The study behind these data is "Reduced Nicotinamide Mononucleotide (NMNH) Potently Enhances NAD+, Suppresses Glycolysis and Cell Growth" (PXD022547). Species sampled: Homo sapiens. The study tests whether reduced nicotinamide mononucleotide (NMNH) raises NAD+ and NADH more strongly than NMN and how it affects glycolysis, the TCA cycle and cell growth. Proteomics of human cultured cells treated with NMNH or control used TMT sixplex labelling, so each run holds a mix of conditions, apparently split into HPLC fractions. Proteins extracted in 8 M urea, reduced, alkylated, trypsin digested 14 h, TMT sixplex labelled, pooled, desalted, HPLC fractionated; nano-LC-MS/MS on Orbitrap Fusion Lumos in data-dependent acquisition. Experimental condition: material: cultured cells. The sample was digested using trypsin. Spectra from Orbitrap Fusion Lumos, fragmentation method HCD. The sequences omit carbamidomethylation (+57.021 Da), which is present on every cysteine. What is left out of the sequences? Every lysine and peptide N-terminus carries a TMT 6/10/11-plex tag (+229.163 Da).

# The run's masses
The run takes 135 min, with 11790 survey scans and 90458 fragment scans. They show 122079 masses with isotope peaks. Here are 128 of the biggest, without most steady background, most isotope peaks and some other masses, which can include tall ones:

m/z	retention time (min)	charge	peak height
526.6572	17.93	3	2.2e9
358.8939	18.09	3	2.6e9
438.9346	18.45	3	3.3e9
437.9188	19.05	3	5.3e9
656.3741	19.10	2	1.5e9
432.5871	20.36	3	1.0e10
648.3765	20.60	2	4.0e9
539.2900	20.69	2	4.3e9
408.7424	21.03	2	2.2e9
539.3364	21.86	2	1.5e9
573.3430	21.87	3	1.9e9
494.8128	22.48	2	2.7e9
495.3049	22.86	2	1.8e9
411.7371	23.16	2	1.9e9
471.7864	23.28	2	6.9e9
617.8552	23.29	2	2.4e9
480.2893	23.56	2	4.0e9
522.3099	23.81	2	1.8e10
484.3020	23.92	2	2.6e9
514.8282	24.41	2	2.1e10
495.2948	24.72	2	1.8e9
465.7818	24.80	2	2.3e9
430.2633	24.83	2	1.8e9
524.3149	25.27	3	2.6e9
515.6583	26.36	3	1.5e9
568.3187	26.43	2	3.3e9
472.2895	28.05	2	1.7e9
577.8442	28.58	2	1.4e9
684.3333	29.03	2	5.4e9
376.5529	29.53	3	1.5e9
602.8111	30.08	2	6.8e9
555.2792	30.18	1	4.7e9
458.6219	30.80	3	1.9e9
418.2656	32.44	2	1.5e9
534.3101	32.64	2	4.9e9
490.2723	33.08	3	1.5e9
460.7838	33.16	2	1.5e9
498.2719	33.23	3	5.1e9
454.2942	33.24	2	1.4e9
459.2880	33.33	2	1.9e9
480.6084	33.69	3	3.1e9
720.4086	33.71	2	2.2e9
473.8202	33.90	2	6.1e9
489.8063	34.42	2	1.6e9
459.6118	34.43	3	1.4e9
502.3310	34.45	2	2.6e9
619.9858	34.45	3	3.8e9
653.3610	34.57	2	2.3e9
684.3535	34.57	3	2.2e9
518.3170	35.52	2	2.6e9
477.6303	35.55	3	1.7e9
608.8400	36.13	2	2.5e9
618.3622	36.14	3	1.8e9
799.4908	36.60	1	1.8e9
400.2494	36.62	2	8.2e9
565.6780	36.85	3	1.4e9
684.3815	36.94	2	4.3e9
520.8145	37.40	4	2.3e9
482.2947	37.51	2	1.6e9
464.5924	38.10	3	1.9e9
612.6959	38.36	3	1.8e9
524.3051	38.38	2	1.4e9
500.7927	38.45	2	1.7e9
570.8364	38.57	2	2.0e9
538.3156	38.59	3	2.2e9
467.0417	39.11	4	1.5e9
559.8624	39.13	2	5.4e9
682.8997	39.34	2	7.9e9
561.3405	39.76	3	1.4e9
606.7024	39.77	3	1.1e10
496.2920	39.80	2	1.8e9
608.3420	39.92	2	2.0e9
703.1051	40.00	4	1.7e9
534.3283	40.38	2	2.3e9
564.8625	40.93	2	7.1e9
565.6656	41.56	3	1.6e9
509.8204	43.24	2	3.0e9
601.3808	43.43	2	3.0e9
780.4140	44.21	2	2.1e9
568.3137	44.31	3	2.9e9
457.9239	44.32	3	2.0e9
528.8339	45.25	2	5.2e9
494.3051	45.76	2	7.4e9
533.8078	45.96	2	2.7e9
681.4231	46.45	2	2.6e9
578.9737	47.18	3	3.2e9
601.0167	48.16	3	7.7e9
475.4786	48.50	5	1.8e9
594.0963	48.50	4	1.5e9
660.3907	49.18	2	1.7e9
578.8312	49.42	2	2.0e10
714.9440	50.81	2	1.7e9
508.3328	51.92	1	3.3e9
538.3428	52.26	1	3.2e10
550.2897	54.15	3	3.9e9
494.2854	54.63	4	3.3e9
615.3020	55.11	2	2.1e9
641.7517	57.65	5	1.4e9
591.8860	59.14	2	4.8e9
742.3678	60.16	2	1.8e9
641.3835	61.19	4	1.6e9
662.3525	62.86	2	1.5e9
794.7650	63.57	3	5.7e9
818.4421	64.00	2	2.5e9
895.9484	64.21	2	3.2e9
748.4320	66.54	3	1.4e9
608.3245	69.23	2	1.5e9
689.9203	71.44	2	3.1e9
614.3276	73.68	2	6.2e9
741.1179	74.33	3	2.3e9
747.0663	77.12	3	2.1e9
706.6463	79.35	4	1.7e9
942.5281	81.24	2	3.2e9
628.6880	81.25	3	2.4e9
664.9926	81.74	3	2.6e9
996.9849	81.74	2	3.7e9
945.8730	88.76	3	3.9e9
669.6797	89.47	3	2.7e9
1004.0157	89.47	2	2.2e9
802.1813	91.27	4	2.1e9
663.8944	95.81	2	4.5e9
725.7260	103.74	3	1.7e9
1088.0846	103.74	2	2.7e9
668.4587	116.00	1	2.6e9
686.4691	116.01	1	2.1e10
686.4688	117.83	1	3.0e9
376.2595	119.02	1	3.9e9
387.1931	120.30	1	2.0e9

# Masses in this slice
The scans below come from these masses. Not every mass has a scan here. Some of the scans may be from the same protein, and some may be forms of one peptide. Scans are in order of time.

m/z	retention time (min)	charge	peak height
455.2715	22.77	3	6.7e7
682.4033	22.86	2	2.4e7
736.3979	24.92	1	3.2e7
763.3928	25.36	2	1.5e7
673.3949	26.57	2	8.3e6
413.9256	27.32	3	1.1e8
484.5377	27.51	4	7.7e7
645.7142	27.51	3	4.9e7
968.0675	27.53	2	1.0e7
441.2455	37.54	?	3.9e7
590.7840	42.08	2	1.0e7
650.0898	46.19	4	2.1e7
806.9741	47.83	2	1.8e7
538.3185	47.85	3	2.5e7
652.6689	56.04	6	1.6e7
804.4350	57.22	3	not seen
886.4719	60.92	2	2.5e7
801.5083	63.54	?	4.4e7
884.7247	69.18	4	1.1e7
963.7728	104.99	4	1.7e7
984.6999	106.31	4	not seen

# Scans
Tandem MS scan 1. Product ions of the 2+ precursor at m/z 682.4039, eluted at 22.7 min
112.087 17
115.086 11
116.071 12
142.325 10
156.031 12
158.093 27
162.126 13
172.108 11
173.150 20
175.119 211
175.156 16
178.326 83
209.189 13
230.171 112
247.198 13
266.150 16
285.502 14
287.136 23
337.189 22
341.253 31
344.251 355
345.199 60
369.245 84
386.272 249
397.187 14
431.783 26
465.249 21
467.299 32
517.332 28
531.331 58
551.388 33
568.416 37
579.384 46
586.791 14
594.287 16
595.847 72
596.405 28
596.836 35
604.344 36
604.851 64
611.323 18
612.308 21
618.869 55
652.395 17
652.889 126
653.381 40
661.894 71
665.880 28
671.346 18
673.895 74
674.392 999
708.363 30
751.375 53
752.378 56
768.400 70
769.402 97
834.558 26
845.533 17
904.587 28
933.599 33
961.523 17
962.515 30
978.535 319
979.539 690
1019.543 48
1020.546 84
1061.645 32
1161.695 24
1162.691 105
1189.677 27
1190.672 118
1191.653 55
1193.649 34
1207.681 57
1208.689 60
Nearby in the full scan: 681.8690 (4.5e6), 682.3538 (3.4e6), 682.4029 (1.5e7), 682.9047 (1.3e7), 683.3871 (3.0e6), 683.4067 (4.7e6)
What each peak is:
- y1, 175.119
- y6, 671.346
- y7, 768.400
- y9, 978.535
- b1, 386.272
- b3, 596.405
- b9, 1189.677
- y1-17, 158.093
- y2-17, 287.136
- y7-17, 751.375
- y9-17, 961.523
- b3-17, 579.384
- a3, 568.416
- a9, 1161.695
- p-17^2+, 673.895
- internal PPA, 266.150
- internal PPAA, 337.189
- internal PPAAQE, 594.287
- R-17 immonium, 112.087
- tag ion, 230.171
ID: RPLPPAAQER 90%

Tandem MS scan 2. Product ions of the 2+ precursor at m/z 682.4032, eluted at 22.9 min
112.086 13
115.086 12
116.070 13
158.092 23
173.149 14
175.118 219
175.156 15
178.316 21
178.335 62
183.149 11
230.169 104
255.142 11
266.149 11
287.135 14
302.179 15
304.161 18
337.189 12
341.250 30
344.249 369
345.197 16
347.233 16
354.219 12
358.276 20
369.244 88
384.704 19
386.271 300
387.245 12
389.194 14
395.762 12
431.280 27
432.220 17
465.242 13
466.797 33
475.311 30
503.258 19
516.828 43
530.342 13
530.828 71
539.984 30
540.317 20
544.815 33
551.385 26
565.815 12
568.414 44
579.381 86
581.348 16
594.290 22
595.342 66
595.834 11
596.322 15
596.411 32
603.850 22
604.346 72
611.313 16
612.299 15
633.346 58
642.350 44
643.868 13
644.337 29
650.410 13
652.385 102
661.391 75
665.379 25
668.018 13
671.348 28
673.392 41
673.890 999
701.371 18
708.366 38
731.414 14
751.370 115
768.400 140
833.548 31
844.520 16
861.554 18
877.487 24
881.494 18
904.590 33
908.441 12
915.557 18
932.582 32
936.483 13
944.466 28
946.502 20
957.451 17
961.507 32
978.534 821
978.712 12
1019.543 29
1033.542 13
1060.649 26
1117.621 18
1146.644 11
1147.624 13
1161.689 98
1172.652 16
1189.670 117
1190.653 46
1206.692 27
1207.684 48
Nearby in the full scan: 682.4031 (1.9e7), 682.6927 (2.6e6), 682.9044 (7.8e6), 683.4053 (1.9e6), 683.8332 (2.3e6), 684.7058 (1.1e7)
The same precursor as scan 1 and at about the same time. The peaks in common include that scan's b1, b3, y1, y6, y7 and y9.
What each peak is:
- y1, 175.118
- y2, 304.161
- y3, 432.220
- y4, 503.258
- y6, 671.348
- y7, 768.400
- y7^2+, 384.704
- y8, 881.494
- y9, 978.534
- b1, 386.271
- b3, 596.411
- b5^2+, 395.762
- b6, 861.554
- b6^2+, 431.280
- b7, 932.582
- b7^2+, 466.797
- b8, 1060.649
- b8^2+, 530.828
- b9^2+, 595.342
- y1-17, 158.092
- y2-17, 287.135
- y7-17, 751.370
- y9-17, 961.507
- b3-17, 579.381
- b5-17^2+, 387.245
- b6-17, 844.520
- b7-17, 915.557
- b9-17, 1172.652
- a1, 358.276
- a3, 568.414
- a7, 904.590
- p-18^2+, 673.392
- p-17^2+, 673.890
- internal PPA, 266.149
- internal PPAA, 337.189
- internal PPAAQ, 465.242
- internal PPAAQE, 594.290
- R-17 immonium, 112.086
- tag ion, 230.169
ID: RPLPPAAQER 99%

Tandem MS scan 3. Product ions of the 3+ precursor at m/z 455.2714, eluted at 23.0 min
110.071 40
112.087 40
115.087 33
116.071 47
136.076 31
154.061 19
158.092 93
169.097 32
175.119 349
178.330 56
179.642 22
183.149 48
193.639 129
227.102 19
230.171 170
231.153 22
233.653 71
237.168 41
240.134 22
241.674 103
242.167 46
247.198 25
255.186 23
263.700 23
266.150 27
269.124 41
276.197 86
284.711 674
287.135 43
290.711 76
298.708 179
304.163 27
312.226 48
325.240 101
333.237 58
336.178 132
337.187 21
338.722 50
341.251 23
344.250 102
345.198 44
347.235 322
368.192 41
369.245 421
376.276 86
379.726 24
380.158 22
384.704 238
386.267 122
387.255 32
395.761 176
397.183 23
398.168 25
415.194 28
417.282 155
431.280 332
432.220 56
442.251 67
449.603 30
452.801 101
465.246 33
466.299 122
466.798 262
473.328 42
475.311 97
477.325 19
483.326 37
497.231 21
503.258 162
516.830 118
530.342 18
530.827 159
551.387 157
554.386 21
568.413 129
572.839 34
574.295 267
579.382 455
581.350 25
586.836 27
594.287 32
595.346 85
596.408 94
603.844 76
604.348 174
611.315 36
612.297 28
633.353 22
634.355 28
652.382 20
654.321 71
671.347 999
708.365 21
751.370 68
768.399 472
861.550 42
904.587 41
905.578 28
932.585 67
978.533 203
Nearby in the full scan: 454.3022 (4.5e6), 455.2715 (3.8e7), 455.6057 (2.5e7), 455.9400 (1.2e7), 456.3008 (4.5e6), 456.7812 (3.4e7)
The same neutral mass as scan 2, at another charge and at about the same time. Recurring here: scan 2's y1, y2, y3, y4, y6, y7, y7^2+ and y9.
What each peak is:
- y1, 175.119
- y2, 304.163
- y3, 432.220
- y4, 503.258
- y5, 574.295
- y6, 671.347
- y6^2+, 336.178
- y7, 768.399
- y7^2+, 384.704
- y9, 978.533
- b1, 386.267
- b1^2+, 193.639
- b2, 483.326
- b2^2+, 242.167
- b3, 596.408
- b3^2+, 298.708
- b4^2+, 347.235
- b5^2+, 395.761
- b6, 861.550
- b6^2+, 431.280
- b7, 932.585
- b7^2+, 466.798
- b8^2+, 530.827
- b9^2+, 595.346
- y1-17, 158.092
- y2-17, 287.135
- y3-17, 415.194
- y6-17, 654.321
- y7-17, 751.370
- b2-17, 466.299
- b2-17^2+, 233.653
- b3-17, 579.382
- b4-17^2+, 338.722
- b9-17^2+, 586.836
- a3, 568.413
- internal PA, 169.097
- internal PAA, 240.134
- internal PPA, 266.150
- internal PPAA, 337.187
- internal PAAQ, 368.192
- internal PPAAQ, 465.246
- internal PPAAQE, 594.287
- R-17 immonium, 112.087
- tag ion, 230.171
ID: RPLPPAAQER 99%

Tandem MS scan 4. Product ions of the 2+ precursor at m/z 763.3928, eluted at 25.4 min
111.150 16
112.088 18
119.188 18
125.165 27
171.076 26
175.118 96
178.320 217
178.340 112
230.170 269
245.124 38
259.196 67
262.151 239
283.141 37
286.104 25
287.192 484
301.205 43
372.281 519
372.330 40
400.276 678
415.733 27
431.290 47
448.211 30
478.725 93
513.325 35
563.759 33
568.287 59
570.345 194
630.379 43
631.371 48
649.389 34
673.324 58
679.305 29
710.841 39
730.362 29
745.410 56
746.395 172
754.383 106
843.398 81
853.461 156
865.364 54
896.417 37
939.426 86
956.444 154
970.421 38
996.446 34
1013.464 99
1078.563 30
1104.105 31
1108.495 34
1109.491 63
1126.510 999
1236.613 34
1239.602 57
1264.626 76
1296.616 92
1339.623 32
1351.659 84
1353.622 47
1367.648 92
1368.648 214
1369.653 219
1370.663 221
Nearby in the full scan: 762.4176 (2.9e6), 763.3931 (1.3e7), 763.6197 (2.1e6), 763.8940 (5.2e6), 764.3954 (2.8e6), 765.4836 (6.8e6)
What each peak is:
- y1, 175.118
- y2, 262.151
- y4, 448.211
- y6, 673.324
- y8, 843.398
- y9, 956.444
- y9^2+, 478.725
- y10, 1013.464
- y11, 1126.510
- y11^2+, 563.759
- y12, 1239.602
- b1, 287.192
- b2, 400.276
- b3, 513.325
- b4, 570.345
- b7, 853.461
- b9, 1078.563
- b11, 1264.626
- b12, 1351.659
- y2-17, 245.124
- y9-17, 939.426
- y10-17, 996.446
- y11-18, 1108.495
- y11-17, 1109.491
- a1, 259.196
- a2, 372.281
- p-18^2+, 754.383
- internal P[Oxidation]G, 171.076
- internal GPQ, 283.141
- R-17 immonium, 112.088
- tag ion, 230.170
ID: GLP[Oxidation]GP[Oxidation]P[Oxidation]GPQGESR 75%; else none of these 25%

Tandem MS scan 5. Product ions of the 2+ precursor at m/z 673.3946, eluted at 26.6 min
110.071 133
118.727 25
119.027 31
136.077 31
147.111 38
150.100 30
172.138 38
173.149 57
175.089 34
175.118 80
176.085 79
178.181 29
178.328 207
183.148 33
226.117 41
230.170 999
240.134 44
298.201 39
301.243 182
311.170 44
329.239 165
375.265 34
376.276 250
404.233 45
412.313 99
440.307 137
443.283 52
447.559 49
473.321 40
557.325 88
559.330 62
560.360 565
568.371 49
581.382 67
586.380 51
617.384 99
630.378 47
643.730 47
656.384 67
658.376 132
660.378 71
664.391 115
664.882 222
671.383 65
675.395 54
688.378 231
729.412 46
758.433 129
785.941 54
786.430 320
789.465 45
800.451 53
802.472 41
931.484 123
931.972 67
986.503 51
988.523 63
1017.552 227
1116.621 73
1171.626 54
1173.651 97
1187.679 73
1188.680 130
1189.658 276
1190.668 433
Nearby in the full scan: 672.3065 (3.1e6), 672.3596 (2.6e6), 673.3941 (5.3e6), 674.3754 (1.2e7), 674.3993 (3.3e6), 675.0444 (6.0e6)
What each peak is:
- y1, 376.276
- y3, 560.360
- y5, 789.465
- y8, 1017.552
- b1, 329.239
- b3, 443.283
- b4, 557.325
- b5, 658.376
- b6, 786.430
- a1, 301.243
- a5, 630.378
- a6, 758.433
- p-18^2+, 664.391
- p-17^2+, 664.882
- tag ion, 230.170
ID: VGGNTQPSK 98%

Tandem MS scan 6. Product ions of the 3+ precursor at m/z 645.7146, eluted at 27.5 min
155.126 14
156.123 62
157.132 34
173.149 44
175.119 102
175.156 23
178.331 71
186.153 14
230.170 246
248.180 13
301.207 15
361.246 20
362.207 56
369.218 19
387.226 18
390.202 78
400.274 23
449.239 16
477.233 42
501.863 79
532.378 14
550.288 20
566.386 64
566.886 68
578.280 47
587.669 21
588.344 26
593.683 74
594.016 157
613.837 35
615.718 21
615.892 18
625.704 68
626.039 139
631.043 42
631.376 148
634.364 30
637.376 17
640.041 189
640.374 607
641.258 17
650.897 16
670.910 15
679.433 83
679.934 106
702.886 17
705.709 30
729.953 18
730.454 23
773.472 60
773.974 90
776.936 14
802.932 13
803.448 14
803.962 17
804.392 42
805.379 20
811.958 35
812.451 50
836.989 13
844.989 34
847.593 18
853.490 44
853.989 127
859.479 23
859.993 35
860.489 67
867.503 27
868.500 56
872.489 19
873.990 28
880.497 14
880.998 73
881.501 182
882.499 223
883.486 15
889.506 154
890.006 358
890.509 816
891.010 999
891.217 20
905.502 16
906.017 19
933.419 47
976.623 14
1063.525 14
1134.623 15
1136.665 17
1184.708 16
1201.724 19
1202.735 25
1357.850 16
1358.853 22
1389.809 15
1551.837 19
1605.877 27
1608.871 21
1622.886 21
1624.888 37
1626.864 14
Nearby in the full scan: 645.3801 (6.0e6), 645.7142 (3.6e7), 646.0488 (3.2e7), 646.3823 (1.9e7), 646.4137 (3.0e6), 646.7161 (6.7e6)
What each peak is:
- y1, 175.119
- y2, 532.378
- y4^2+, 501.863
- y5^2+, 566.386
- y7, 1357.850
- y7^2+, 679.433
- y8^2+, 729.953
- y9^2+, 773.472
- b1, 390.202
- b2, 477.233
- b3, 578.280
- b6, 933.419
- y7-17^2+, 670.910
- b9-17^2+, 872.489
- a1, 362.207
- a2, 449.239
- a3, 550.288
- p-17^3+, 640.041
- tag ion, 230.170
- y5^2+ 13C, 566.886
- y7^2+ 13C, 679.934
- y8^2+ 13C, 730.454
- y9^2+ 13C, 773.974
- y7 13C, 1358.853
ID: CSTPEEIKKR 90%

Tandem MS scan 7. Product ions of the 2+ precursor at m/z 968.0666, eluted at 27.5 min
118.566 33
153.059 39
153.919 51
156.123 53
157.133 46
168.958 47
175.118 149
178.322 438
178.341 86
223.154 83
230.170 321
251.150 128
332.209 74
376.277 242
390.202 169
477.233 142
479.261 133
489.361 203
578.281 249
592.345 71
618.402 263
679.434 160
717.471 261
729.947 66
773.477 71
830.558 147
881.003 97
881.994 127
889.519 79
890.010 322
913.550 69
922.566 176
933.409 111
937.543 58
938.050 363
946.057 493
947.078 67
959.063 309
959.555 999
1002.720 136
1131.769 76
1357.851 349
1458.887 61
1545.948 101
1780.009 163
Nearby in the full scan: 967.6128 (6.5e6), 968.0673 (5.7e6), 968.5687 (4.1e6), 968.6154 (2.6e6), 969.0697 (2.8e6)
Same neutral mass as scan 6, at another charge and at about the same time. Recurring here: scan 6's b2, b3, b6, y1, y7, y7^2+, y8^2+ and y9^2+.
What each peak is:
- y1, 175.118
- y4, 1002.720
- y5, 1131.769
- y7, 1357.851
- y7^2+, 679.434
- y8, 1458.887
- y8^2+, 729.947
- y9, 1545.948
- y9^2+, 773.477
- b1, 390.202
- b2, 477.233
- b3, 578.281
- b6, 933.409
- b9^2+, 881.003
- p-18^2+, 959.063
- p-17^2+, 959.555
- tag ion, 230.170
ID: CSTPEEIKKR 99%

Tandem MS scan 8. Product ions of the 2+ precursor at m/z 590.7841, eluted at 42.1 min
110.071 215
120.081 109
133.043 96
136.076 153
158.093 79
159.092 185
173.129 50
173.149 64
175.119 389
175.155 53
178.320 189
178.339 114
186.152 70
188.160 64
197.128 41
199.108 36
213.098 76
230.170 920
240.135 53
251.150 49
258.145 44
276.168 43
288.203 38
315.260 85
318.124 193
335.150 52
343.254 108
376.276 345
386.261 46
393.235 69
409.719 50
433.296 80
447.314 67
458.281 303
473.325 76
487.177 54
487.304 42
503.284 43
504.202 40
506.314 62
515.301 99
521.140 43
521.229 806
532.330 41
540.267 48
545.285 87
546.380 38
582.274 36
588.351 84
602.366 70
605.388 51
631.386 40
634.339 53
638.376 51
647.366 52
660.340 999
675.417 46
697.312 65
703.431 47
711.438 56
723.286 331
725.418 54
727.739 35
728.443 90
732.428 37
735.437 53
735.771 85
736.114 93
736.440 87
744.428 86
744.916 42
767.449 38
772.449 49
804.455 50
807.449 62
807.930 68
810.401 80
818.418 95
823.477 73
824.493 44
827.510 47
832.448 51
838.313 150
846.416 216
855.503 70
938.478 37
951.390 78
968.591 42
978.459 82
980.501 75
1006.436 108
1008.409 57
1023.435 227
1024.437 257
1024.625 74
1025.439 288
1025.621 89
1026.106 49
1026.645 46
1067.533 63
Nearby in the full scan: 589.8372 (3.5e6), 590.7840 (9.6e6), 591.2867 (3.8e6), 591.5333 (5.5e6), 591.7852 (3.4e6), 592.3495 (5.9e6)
What each peak is:
- y1, 175.119
- y2, 335.150
- y3, 521.229
- y5, 723.286
- y6, 838.313
- b1, 343.254
- b2, 458.281
- b4, 660.340
- b5, 846.416
- y1-17, 158.093
- y2-17, 318.124
- y3-17, 504.202
- a1, 315.260
- a5, 818.418
- p-17^2+, 582.274
- C(cam) immonium, 133.043
- W immonium, 159.092
- tag ion, 230.170
ID: LDSDWCR 99%

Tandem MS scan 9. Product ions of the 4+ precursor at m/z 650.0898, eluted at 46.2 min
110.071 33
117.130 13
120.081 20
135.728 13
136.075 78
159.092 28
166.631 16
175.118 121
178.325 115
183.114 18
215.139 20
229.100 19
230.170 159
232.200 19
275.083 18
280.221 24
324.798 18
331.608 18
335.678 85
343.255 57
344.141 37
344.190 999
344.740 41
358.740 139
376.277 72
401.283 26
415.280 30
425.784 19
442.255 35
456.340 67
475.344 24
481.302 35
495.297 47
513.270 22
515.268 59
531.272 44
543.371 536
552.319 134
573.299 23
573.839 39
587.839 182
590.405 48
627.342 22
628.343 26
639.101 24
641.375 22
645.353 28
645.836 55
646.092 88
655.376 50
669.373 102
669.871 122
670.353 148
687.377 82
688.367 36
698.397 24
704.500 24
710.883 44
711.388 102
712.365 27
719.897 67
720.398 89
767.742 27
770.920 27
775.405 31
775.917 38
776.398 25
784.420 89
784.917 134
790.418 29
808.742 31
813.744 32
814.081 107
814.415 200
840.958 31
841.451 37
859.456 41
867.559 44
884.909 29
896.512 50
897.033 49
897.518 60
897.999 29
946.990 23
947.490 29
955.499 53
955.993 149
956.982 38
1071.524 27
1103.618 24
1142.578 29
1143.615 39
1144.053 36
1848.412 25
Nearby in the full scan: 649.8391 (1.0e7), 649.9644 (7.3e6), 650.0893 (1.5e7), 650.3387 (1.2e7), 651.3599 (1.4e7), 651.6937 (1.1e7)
What each peak is:
- y1, 175.118
- y5, 687.377
- y5^2+, 344.190
- y8^2+, 515.268
- b2^2+, 358.740
- b3^2+, 415.280
- b4^2+, 495.297
- b5, 1103.618
- b5^2+, 552.319
- b6^2+, 587.839
- b7^2+, 669.373
- b8^2+, 719.897
- b9^2+, 784.420
- b10^2+, 840.958
- b12^2+, 955.499
- y3-17, 442.255
- y4-17, 573.299
- y5-17, 670.353
- y5-17^2+, 335.678
- b8-18^2+, 710.883
- b8-17^2+, 711.388
- b9-18^2+, 775.405
- b12-17^2+, 946.990
- internal PM, 229.100
- internal CN, 275.083
- Y immonium, 136.075
- tag ion, 230.170
- b7^2+ 13C, 669.871
- b8^2+ 13C, 720.398
- b9^2+ 13C, 784.917
- b12-17^2+ 13C, 947.490
- b12^2+ 13C, 955.993
ID: KEICNAYTELNDPMRQR via the M+1 peak 99%

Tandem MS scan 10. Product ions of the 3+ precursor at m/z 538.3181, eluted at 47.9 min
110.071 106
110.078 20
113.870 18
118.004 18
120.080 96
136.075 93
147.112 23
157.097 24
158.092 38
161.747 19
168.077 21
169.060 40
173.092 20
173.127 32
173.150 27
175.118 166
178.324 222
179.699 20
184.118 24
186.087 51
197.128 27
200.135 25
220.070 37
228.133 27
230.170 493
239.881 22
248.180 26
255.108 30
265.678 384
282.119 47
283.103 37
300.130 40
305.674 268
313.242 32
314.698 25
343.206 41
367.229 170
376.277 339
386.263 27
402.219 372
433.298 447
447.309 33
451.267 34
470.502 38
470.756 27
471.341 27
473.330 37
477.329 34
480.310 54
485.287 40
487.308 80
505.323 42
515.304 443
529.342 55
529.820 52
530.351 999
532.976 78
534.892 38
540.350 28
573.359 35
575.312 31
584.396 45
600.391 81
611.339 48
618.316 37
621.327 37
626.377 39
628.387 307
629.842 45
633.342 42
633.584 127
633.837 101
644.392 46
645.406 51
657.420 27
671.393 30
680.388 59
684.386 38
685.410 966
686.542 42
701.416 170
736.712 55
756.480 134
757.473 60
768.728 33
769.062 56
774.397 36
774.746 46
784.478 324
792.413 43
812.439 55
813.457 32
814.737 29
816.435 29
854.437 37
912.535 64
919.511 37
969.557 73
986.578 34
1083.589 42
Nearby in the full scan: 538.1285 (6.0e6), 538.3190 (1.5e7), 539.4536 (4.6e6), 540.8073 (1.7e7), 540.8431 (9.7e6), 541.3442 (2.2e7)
What each peak is:
- y1, 376.277
- y2, 433.298
- y3, 530.351
- y3^2+, 265.678
- y4, 644.392
- y5, 701.416
- b2, 402.219
- b3, 515.304
- b4, 628.387
- b5, 685.410
- b6, 784.478
- b7, 912.535
- b8, 969.557
- y5-17, 684.386
- a3, 487.308
- a4, 600.391
- a6, 756.480
- internal GV, 157.097
- internal QG-28, 158.092
- internal QG, 186.087
- internal VQ, 228.133
- internal QGN, 300.130
- tag ion, 230.170
ID: GDIIGVQGNPGK 99%

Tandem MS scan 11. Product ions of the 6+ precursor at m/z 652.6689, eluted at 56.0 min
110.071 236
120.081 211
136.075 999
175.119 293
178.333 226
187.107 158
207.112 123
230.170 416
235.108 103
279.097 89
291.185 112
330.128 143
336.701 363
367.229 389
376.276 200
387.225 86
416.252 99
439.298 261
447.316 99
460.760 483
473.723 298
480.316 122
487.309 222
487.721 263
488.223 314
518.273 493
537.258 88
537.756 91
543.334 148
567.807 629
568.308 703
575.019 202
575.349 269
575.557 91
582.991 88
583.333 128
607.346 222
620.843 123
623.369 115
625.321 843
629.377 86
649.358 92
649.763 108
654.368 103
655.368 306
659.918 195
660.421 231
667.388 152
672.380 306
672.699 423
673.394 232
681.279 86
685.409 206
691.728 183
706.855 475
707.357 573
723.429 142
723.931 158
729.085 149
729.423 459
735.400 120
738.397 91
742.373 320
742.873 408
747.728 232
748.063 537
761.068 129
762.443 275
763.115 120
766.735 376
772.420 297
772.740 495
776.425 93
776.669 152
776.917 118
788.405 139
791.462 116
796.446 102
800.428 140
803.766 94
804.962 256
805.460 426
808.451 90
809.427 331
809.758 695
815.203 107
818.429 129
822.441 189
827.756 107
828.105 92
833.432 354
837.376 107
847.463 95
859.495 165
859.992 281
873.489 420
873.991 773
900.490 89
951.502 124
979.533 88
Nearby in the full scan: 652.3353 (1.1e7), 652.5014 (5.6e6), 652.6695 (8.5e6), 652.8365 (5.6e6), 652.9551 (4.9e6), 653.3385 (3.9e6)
What each peak is:
- y1, 175.119
- y4, 575.349
- y5^2+, 336.701
- y6^2+, 387.225
- y7^2+, 460.760
- y8^2+, 518.273
- y9^2+, 567.807
- y10^2+, 625.321
- y11^2+, 706.855
- y12^2+, 742.373
- b1, 367.229
- b2, 480.316
- b3^2+, 291.185
- b7^2+, 623.369
- b9^2+, 723.429
- b10^2+, 804.962
- b11^2+, 873.489
- b13^2+, 979.533
- b16^3+, 747.728
- b17^3+, 766.735
- b18^3+, 809.427
- y5-17, 655.368
- b10-17^2+, 796.446
- internal DVD, 330.128
- H immonium, 110.071
- F immonium, 120.081
- Y immonium, 136.075
- tag ion, 230.170
- y9^2+ 13C, 568.308
- y11^2+ 13C, 707.357
- b9^2+ 13C, 723.931
- y12^2+ 13C, 742.873
- b16^3+ 13C, 748.063
- b10^2+ 13C, 805.460
- b18^3+ 13C, 809.758
- b11^2+ 13C, 873.991
ID: HITGSYKVTYHPDGPEGQAYDVDFTPPFRR via the M+2 peak 99%

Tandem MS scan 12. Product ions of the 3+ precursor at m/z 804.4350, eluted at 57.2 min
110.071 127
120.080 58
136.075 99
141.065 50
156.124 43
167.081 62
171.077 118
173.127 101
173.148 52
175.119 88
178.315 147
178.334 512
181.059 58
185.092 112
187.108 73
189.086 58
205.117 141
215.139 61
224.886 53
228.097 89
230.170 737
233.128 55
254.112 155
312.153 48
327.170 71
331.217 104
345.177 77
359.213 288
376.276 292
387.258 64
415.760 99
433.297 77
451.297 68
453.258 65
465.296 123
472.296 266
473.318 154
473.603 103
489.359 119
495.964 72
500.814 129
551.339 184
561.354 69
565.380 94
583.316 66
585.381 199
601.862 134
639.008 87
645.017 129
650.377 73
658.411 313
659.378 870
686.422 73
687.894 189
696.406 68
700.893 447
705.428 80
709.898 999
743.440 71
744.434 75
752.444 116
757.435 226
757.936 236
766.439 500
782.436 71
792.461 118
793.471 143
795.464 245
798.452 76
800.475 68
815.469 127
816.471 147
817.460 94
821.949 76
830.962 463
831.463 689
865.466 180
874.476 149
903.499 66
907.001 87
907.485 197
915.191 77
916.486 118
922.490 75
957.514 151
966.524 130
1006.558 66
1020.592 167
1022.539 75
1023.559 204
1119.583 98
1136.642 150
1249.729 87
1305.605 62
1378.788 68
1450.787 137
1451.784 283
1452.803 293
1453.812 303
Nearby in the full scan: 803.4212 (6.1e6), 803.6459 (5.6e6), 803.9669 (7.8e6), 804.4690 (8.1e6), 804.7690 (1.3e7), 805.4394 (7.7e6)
What each peak is:
- y2, 205.117
- b3^2+, 415.760
- b4^2+, 465.296
- b5^2+, 500.814
- b6^2+, 551.339
- b7^2+, 601.862
- b8^2+, 659.378
- b9^2+, 709.898
- b10^2+, 766.439
- b11^2+, 830.962
- b12^2+, 874.476
- y2-18, 187.108
- y4-18, 345.177
- b8-18^2+, 650.377
- b9-18^2+, 700.893
- b10-18^2+, 757.435
- b10-17^2+, 757.936
- b11-18^2+, 821.949
- b12-18^2+, 865.466
- b13-17^2+, 916.486
- b14-18^2+, 966.524
- tag ion, 230.170
- b11^2+ 13C, 831.463
ID: KENVATTDTLESTTVGTSV 99%

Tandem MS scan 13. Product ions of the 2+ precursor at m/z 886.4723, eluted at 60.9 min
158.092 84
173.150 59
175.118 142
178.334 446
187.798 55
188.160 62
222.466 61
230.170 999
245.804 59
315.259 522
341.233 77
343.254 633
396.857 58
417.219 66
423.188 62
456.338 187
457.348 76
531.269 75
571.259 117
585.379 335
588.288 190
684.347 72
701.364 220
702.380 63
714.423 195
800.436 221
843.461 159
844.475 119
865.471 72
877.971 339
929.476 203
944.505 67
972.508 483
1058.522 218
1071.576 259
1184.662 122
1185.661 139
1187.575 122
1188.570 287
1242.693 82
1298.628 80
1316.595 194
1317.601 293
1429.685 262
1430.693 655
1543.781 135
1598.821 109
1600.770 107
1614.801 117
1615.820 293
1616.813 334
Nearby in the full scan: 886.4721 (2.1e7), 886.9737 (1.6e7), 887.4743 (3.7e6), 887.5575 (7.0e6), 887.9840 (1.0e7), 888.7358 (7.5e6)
What each peak is:
- y1, 175.118
- y4, 417.219
- y6, 531.269
- y7, 588.288
- y8, 701.364
- y9, 800.436
- y10, 929.476
- y11, 1058.522
- y12, 1187.575
- y13, 1316.595
- y14, 1429.685
- b1, 343.254
- b2, 456.338
- b3, 585.379
- b4, 714.423
- b5, 843.461
- b6, 972.508
- b7, 1071.576
- b8, 1184.662
- y1-17, 158.092
- y7-17, 571.259
- y8-17, 684.347
- a1, 315.259
- p-17^2+, 877.971
- tag ion, 230.170
- b8 13C, 1185.661
- y13 13C, 1317.601
ID: ILEEEEVLGGGGQGR 99%

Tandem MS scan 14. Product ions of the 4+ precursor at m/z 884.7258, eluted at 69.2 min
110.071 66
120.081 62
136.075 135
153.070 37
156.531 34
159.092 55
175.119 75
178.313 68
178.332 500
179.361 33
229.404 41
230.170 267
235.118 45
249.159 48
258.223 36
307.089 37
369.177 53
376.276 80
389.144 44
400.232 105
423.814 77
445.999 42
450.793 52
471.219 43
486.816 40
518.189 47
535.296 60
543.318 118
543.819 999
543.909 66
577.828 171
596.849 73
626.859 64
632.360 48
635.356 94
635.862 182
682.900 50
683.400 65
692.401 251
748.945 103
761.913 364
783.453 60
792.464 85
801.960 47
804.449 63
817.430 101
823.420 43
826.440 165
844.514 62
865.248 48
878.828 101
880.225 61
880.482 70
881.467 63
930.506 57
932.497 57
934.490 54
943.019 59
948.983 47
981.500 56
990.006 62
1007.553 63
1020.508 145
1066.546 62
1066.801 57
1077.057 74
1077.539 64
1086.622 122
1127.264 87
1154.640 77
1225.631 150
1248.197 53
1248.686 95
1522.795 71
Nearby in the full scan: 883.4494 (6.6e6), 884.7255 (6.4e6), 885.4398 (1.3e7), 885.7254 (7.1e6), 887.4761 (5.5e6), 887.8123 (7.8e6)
What each peak is:
- y1, 175.119
- y4, 400.232
- y6, 844.514
- y8, 1154.640
- y8^2+, 577.828
- y9^2+, 635.356
- y12, 1522.795
- y12^2+, 761.913
- y13^2+, 826.440
- y16^2+, 1020.508
- y17^2+, 1077.057
- y20^2+, 1225.631
- y20^3+, 817.430
- b4^2+, 450.793
- b6, 1086.622
- b6^2+, 543.819
- b8^2+, 635.862
- b9^2+, 692.401
- b10^2+, 748.945
- b11^2+, 792.464
- b13^2+, 943.019
- b14^2+, 1007.553
- b6-17^2+, 535.296
- b8-18^2+, 626.859
- b9-18^2+, 683.400
- b11-18^2+, 783.453
- b13-17^2+, 934.490
- p-18^4+, 880.225
- p-17^4+, 880.482
- internal PGVD, 369.177
- internal SWD, 389.144
- internal SWDE, 518.189
- F immonium, 120.081
- Y immonium, 136.075
- W immonium, 159.092
- tag ion, 230.170
ID: AKQNADPSLISWDEPGVDFYSKPAGR 99%

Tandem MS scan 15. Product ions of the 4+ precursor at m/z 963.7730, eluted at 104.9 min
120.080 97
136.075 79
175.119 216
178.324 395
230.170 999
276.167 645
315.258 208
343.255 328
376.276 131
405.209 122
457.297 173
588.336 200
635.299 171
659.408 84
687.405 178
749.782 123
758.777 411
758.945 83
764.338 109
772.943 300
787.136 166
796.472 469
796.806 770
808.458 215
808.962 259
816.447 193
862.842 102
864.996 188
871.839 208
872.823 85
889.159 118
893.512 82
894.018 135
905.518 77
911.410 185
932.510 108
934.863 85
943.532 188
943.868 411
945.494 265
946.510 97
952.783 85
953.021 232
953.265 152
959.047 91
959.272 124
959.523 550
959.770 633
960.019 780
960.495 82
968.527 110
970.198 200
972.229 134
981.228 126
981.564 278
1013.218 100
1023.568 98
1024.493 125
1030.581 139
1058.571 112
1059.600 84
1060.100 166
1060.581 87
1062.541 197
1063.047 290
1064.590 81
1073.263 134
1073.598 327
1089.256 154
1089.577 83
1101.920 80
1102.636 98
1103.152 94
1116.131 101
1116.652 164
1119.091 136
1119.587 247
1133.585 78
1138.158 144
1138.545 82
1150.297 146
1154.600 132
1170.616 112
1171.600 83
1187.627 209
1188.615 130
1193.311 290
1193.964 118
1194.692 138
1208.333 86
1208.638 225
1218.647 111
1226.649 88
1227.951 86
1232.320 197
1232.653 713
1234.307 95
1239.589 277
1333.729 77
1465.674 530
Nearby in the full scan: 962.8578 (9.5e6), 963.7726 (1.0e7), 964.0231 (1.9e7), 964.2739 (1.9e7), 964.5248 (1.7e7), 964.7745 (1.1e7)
What each peak is:
- y1, 175.119
- y2, 276.167
- y3, 405.209
- y5, 635.299
- y6, 764.338
- y7, 911.410
- y8, 1024.493
- y9, 1138.545
- y10, 1239.589
- y12, 1465.674
- y16^2+, 1062.541
- y17^2+, 1119.091
- y18^2+, 1154.600
- y19^3+, 889.159
- y26^3+, 1170.616
- b1, 343.255
- b2, 457.297
- b3, 588.336
- b4, 687.405
- b5, 816.447
- b6, 945.494
- b7, 1058.571
- b8, 1187.627
- b9^2+, 772.943
- b10^2+, 808.458
- b11^2+, 864.996
- b12^2+, 893.512
- b14^3+, 758.777
- b15^3+, 796.472
- b17^3+, 871.839
- b18^3+, 905.518
- b19^3+, 943.532
- b20^3+, 981.228
- b22^3+, 1073.263
- b26^3+, 1226.649
- a1, 315.258
- a4, 659.408
- a7, 1030.581
- p-18^4+, 959.272
- p-17^4+, 959.523
- F immonium, 120.080
- tag ion, 230.170
- b15^3+ 13C, 796.806
- b10^2+ 13C, 808.962
- b12^2+ 13C, 894.018
- b19^3+ 13C, 943.868
- p-17^4+ 13C, 959.770
- p-17^4+ 13C2, 960.019
- b20^3+ 13C, 981.564
- y16^2+ 13C, 1063.047
- b22^3+ 13C, 1073.598
- y17^2+ 13C, 1119.587
ID: INMVEELEKALGMKLPETNLFETEETR 99%

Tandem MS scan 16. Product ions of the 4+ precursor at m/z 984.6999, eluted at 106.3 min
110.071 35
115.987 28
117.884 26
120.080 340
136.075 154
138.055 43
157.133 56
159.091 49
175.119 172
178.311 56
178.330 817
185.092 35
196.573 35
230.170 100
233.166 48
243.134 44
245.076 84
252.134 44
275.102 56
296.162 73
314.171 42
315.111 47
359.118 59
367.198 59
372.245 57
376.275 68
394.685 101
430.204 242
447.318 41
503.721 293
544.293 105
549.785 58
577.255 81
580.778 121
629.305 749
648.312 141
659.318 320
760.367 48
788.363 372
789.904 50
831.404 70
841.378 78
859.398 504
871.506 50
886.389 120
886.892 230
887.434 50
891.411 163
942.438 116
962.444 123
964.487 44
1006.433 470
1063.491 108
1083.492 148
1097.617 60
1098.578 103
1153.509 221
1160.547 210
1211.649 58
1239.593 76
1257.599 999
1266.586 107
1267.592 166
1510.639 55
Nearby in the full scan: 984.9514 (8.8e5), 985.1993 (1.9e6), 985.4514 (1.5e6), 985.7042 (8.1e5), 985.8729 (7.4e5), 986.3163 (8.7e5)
What each peak is:
- y1, 175.119
- y6, 648.312
- y8, 891.411
- y9, 962.444
- y10, 1063.491
- y11, 1160.547
- y11^2+, 580.778
- y12, 1257.599
- y12^2+, 629.305
- b2, 372.245
- b4, 544.293
- b5, 659.318
- b6, 788.363
- b7, 859.398
- b8, 1006.433
- b9, 1153.509
- b10, 1266.586
- b12, 1510.639
- y12-18, 1239.593
- b7-18, 841.378
- b8-64, 942.438
- a6, 760.367
- a7, 831.404
- internal LE, 243.134
- internal DE, 245.076
- internal PPT, 296.162
- internal ALE, 314.171
- internal DEN, 359.118
- internal PPTA, 367.198
- F immonium, 120.080
- Y immonium, 136.075
- W immonium, 159.091
- tag ion, 230.170
- b10 13C, 1267.592
ID: AAGDDEAM[Oxidation]FIDENFCTALEYGLPPTAGWGMGIDR 90%

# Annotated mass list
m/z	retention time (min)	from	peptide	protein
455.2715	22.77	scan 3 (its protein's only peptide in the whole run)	RPLPPAAQER	TYMS (rests on one peptide)
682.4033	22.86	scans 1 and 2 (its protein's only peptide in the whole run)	RPLPPAAQER	TYMS (rests on one peptide)
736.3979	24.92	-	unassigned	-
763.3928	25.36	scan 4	GLP[Oxidation]GP[Oxidation]P[Oxidation]GPQGESR (uncertain)	COL12A1, if the peptide is right
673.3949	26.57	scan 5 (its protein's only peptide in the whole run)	VGGNTQPSK	USP1 (rests on one peptide)
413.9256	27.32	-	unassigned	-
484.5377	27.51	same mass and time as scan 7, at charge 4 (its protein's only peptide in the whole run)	CSTPEEIKKR	DSTN (rests on one peptide)
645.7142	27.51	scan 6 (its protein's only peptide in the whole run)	CSTPEEIKKR	DSTN (rests on one peptide)
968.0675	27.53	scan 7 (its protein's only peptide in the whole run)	CSTPEEIKKR	DSTN (rests on one peptide)
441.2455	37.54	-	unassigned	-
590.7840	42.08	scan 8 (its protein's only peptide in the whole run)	LDSDWCR	SH3D19 (rests on one peptide)
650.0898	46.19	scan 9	KEICNAYTELNDPMRQR via the M+1 peak	KARS1
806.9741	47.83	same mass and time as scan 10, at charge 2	GDIIGVQGNPGK	KARS1
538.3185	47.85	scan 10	GDIIGVQGNPGK	KARS1
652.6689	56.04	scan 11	HITGSYKVTYHPDGPEGQAYDVDFTPPFRR via the M+2 peak	KARS1
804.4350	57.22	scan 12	KENVATTDTLESTTVGTSV	KARS1
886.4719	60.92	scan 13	ILEEEEVLGGGGQGR	PIK3C2B
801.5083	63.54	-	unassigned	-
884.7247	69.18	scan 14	AKQNADPSLISWDEPGVDFYSKPAGR	PIK3C2B
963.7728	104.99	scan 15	INMVEELEKALGMKLPETNLFETEETR	KARS1
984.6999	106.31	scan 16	AAGDDEAM[Oxidation]FIDENFCTALEYGLPPTAGWGMGIDR	KARS1

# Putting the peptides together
- Scans 9, 10, 11, 12, 15 and 16: 6 peptides of Lysine--tRNA ligase (KARS1, Q15046). These scans cover residues 179-190, 364-420, 493-509, 520-553 and 579-597 of its 597 residues.
- Scans 13 and 14: 2 peptides of Phosphatidylinositol 4-phosphate 3-kinase C2 domain-containing subunit beta (PIK3C2B, O00750). These scans cover residues 49-74 and 207-221 of its 1634 residues.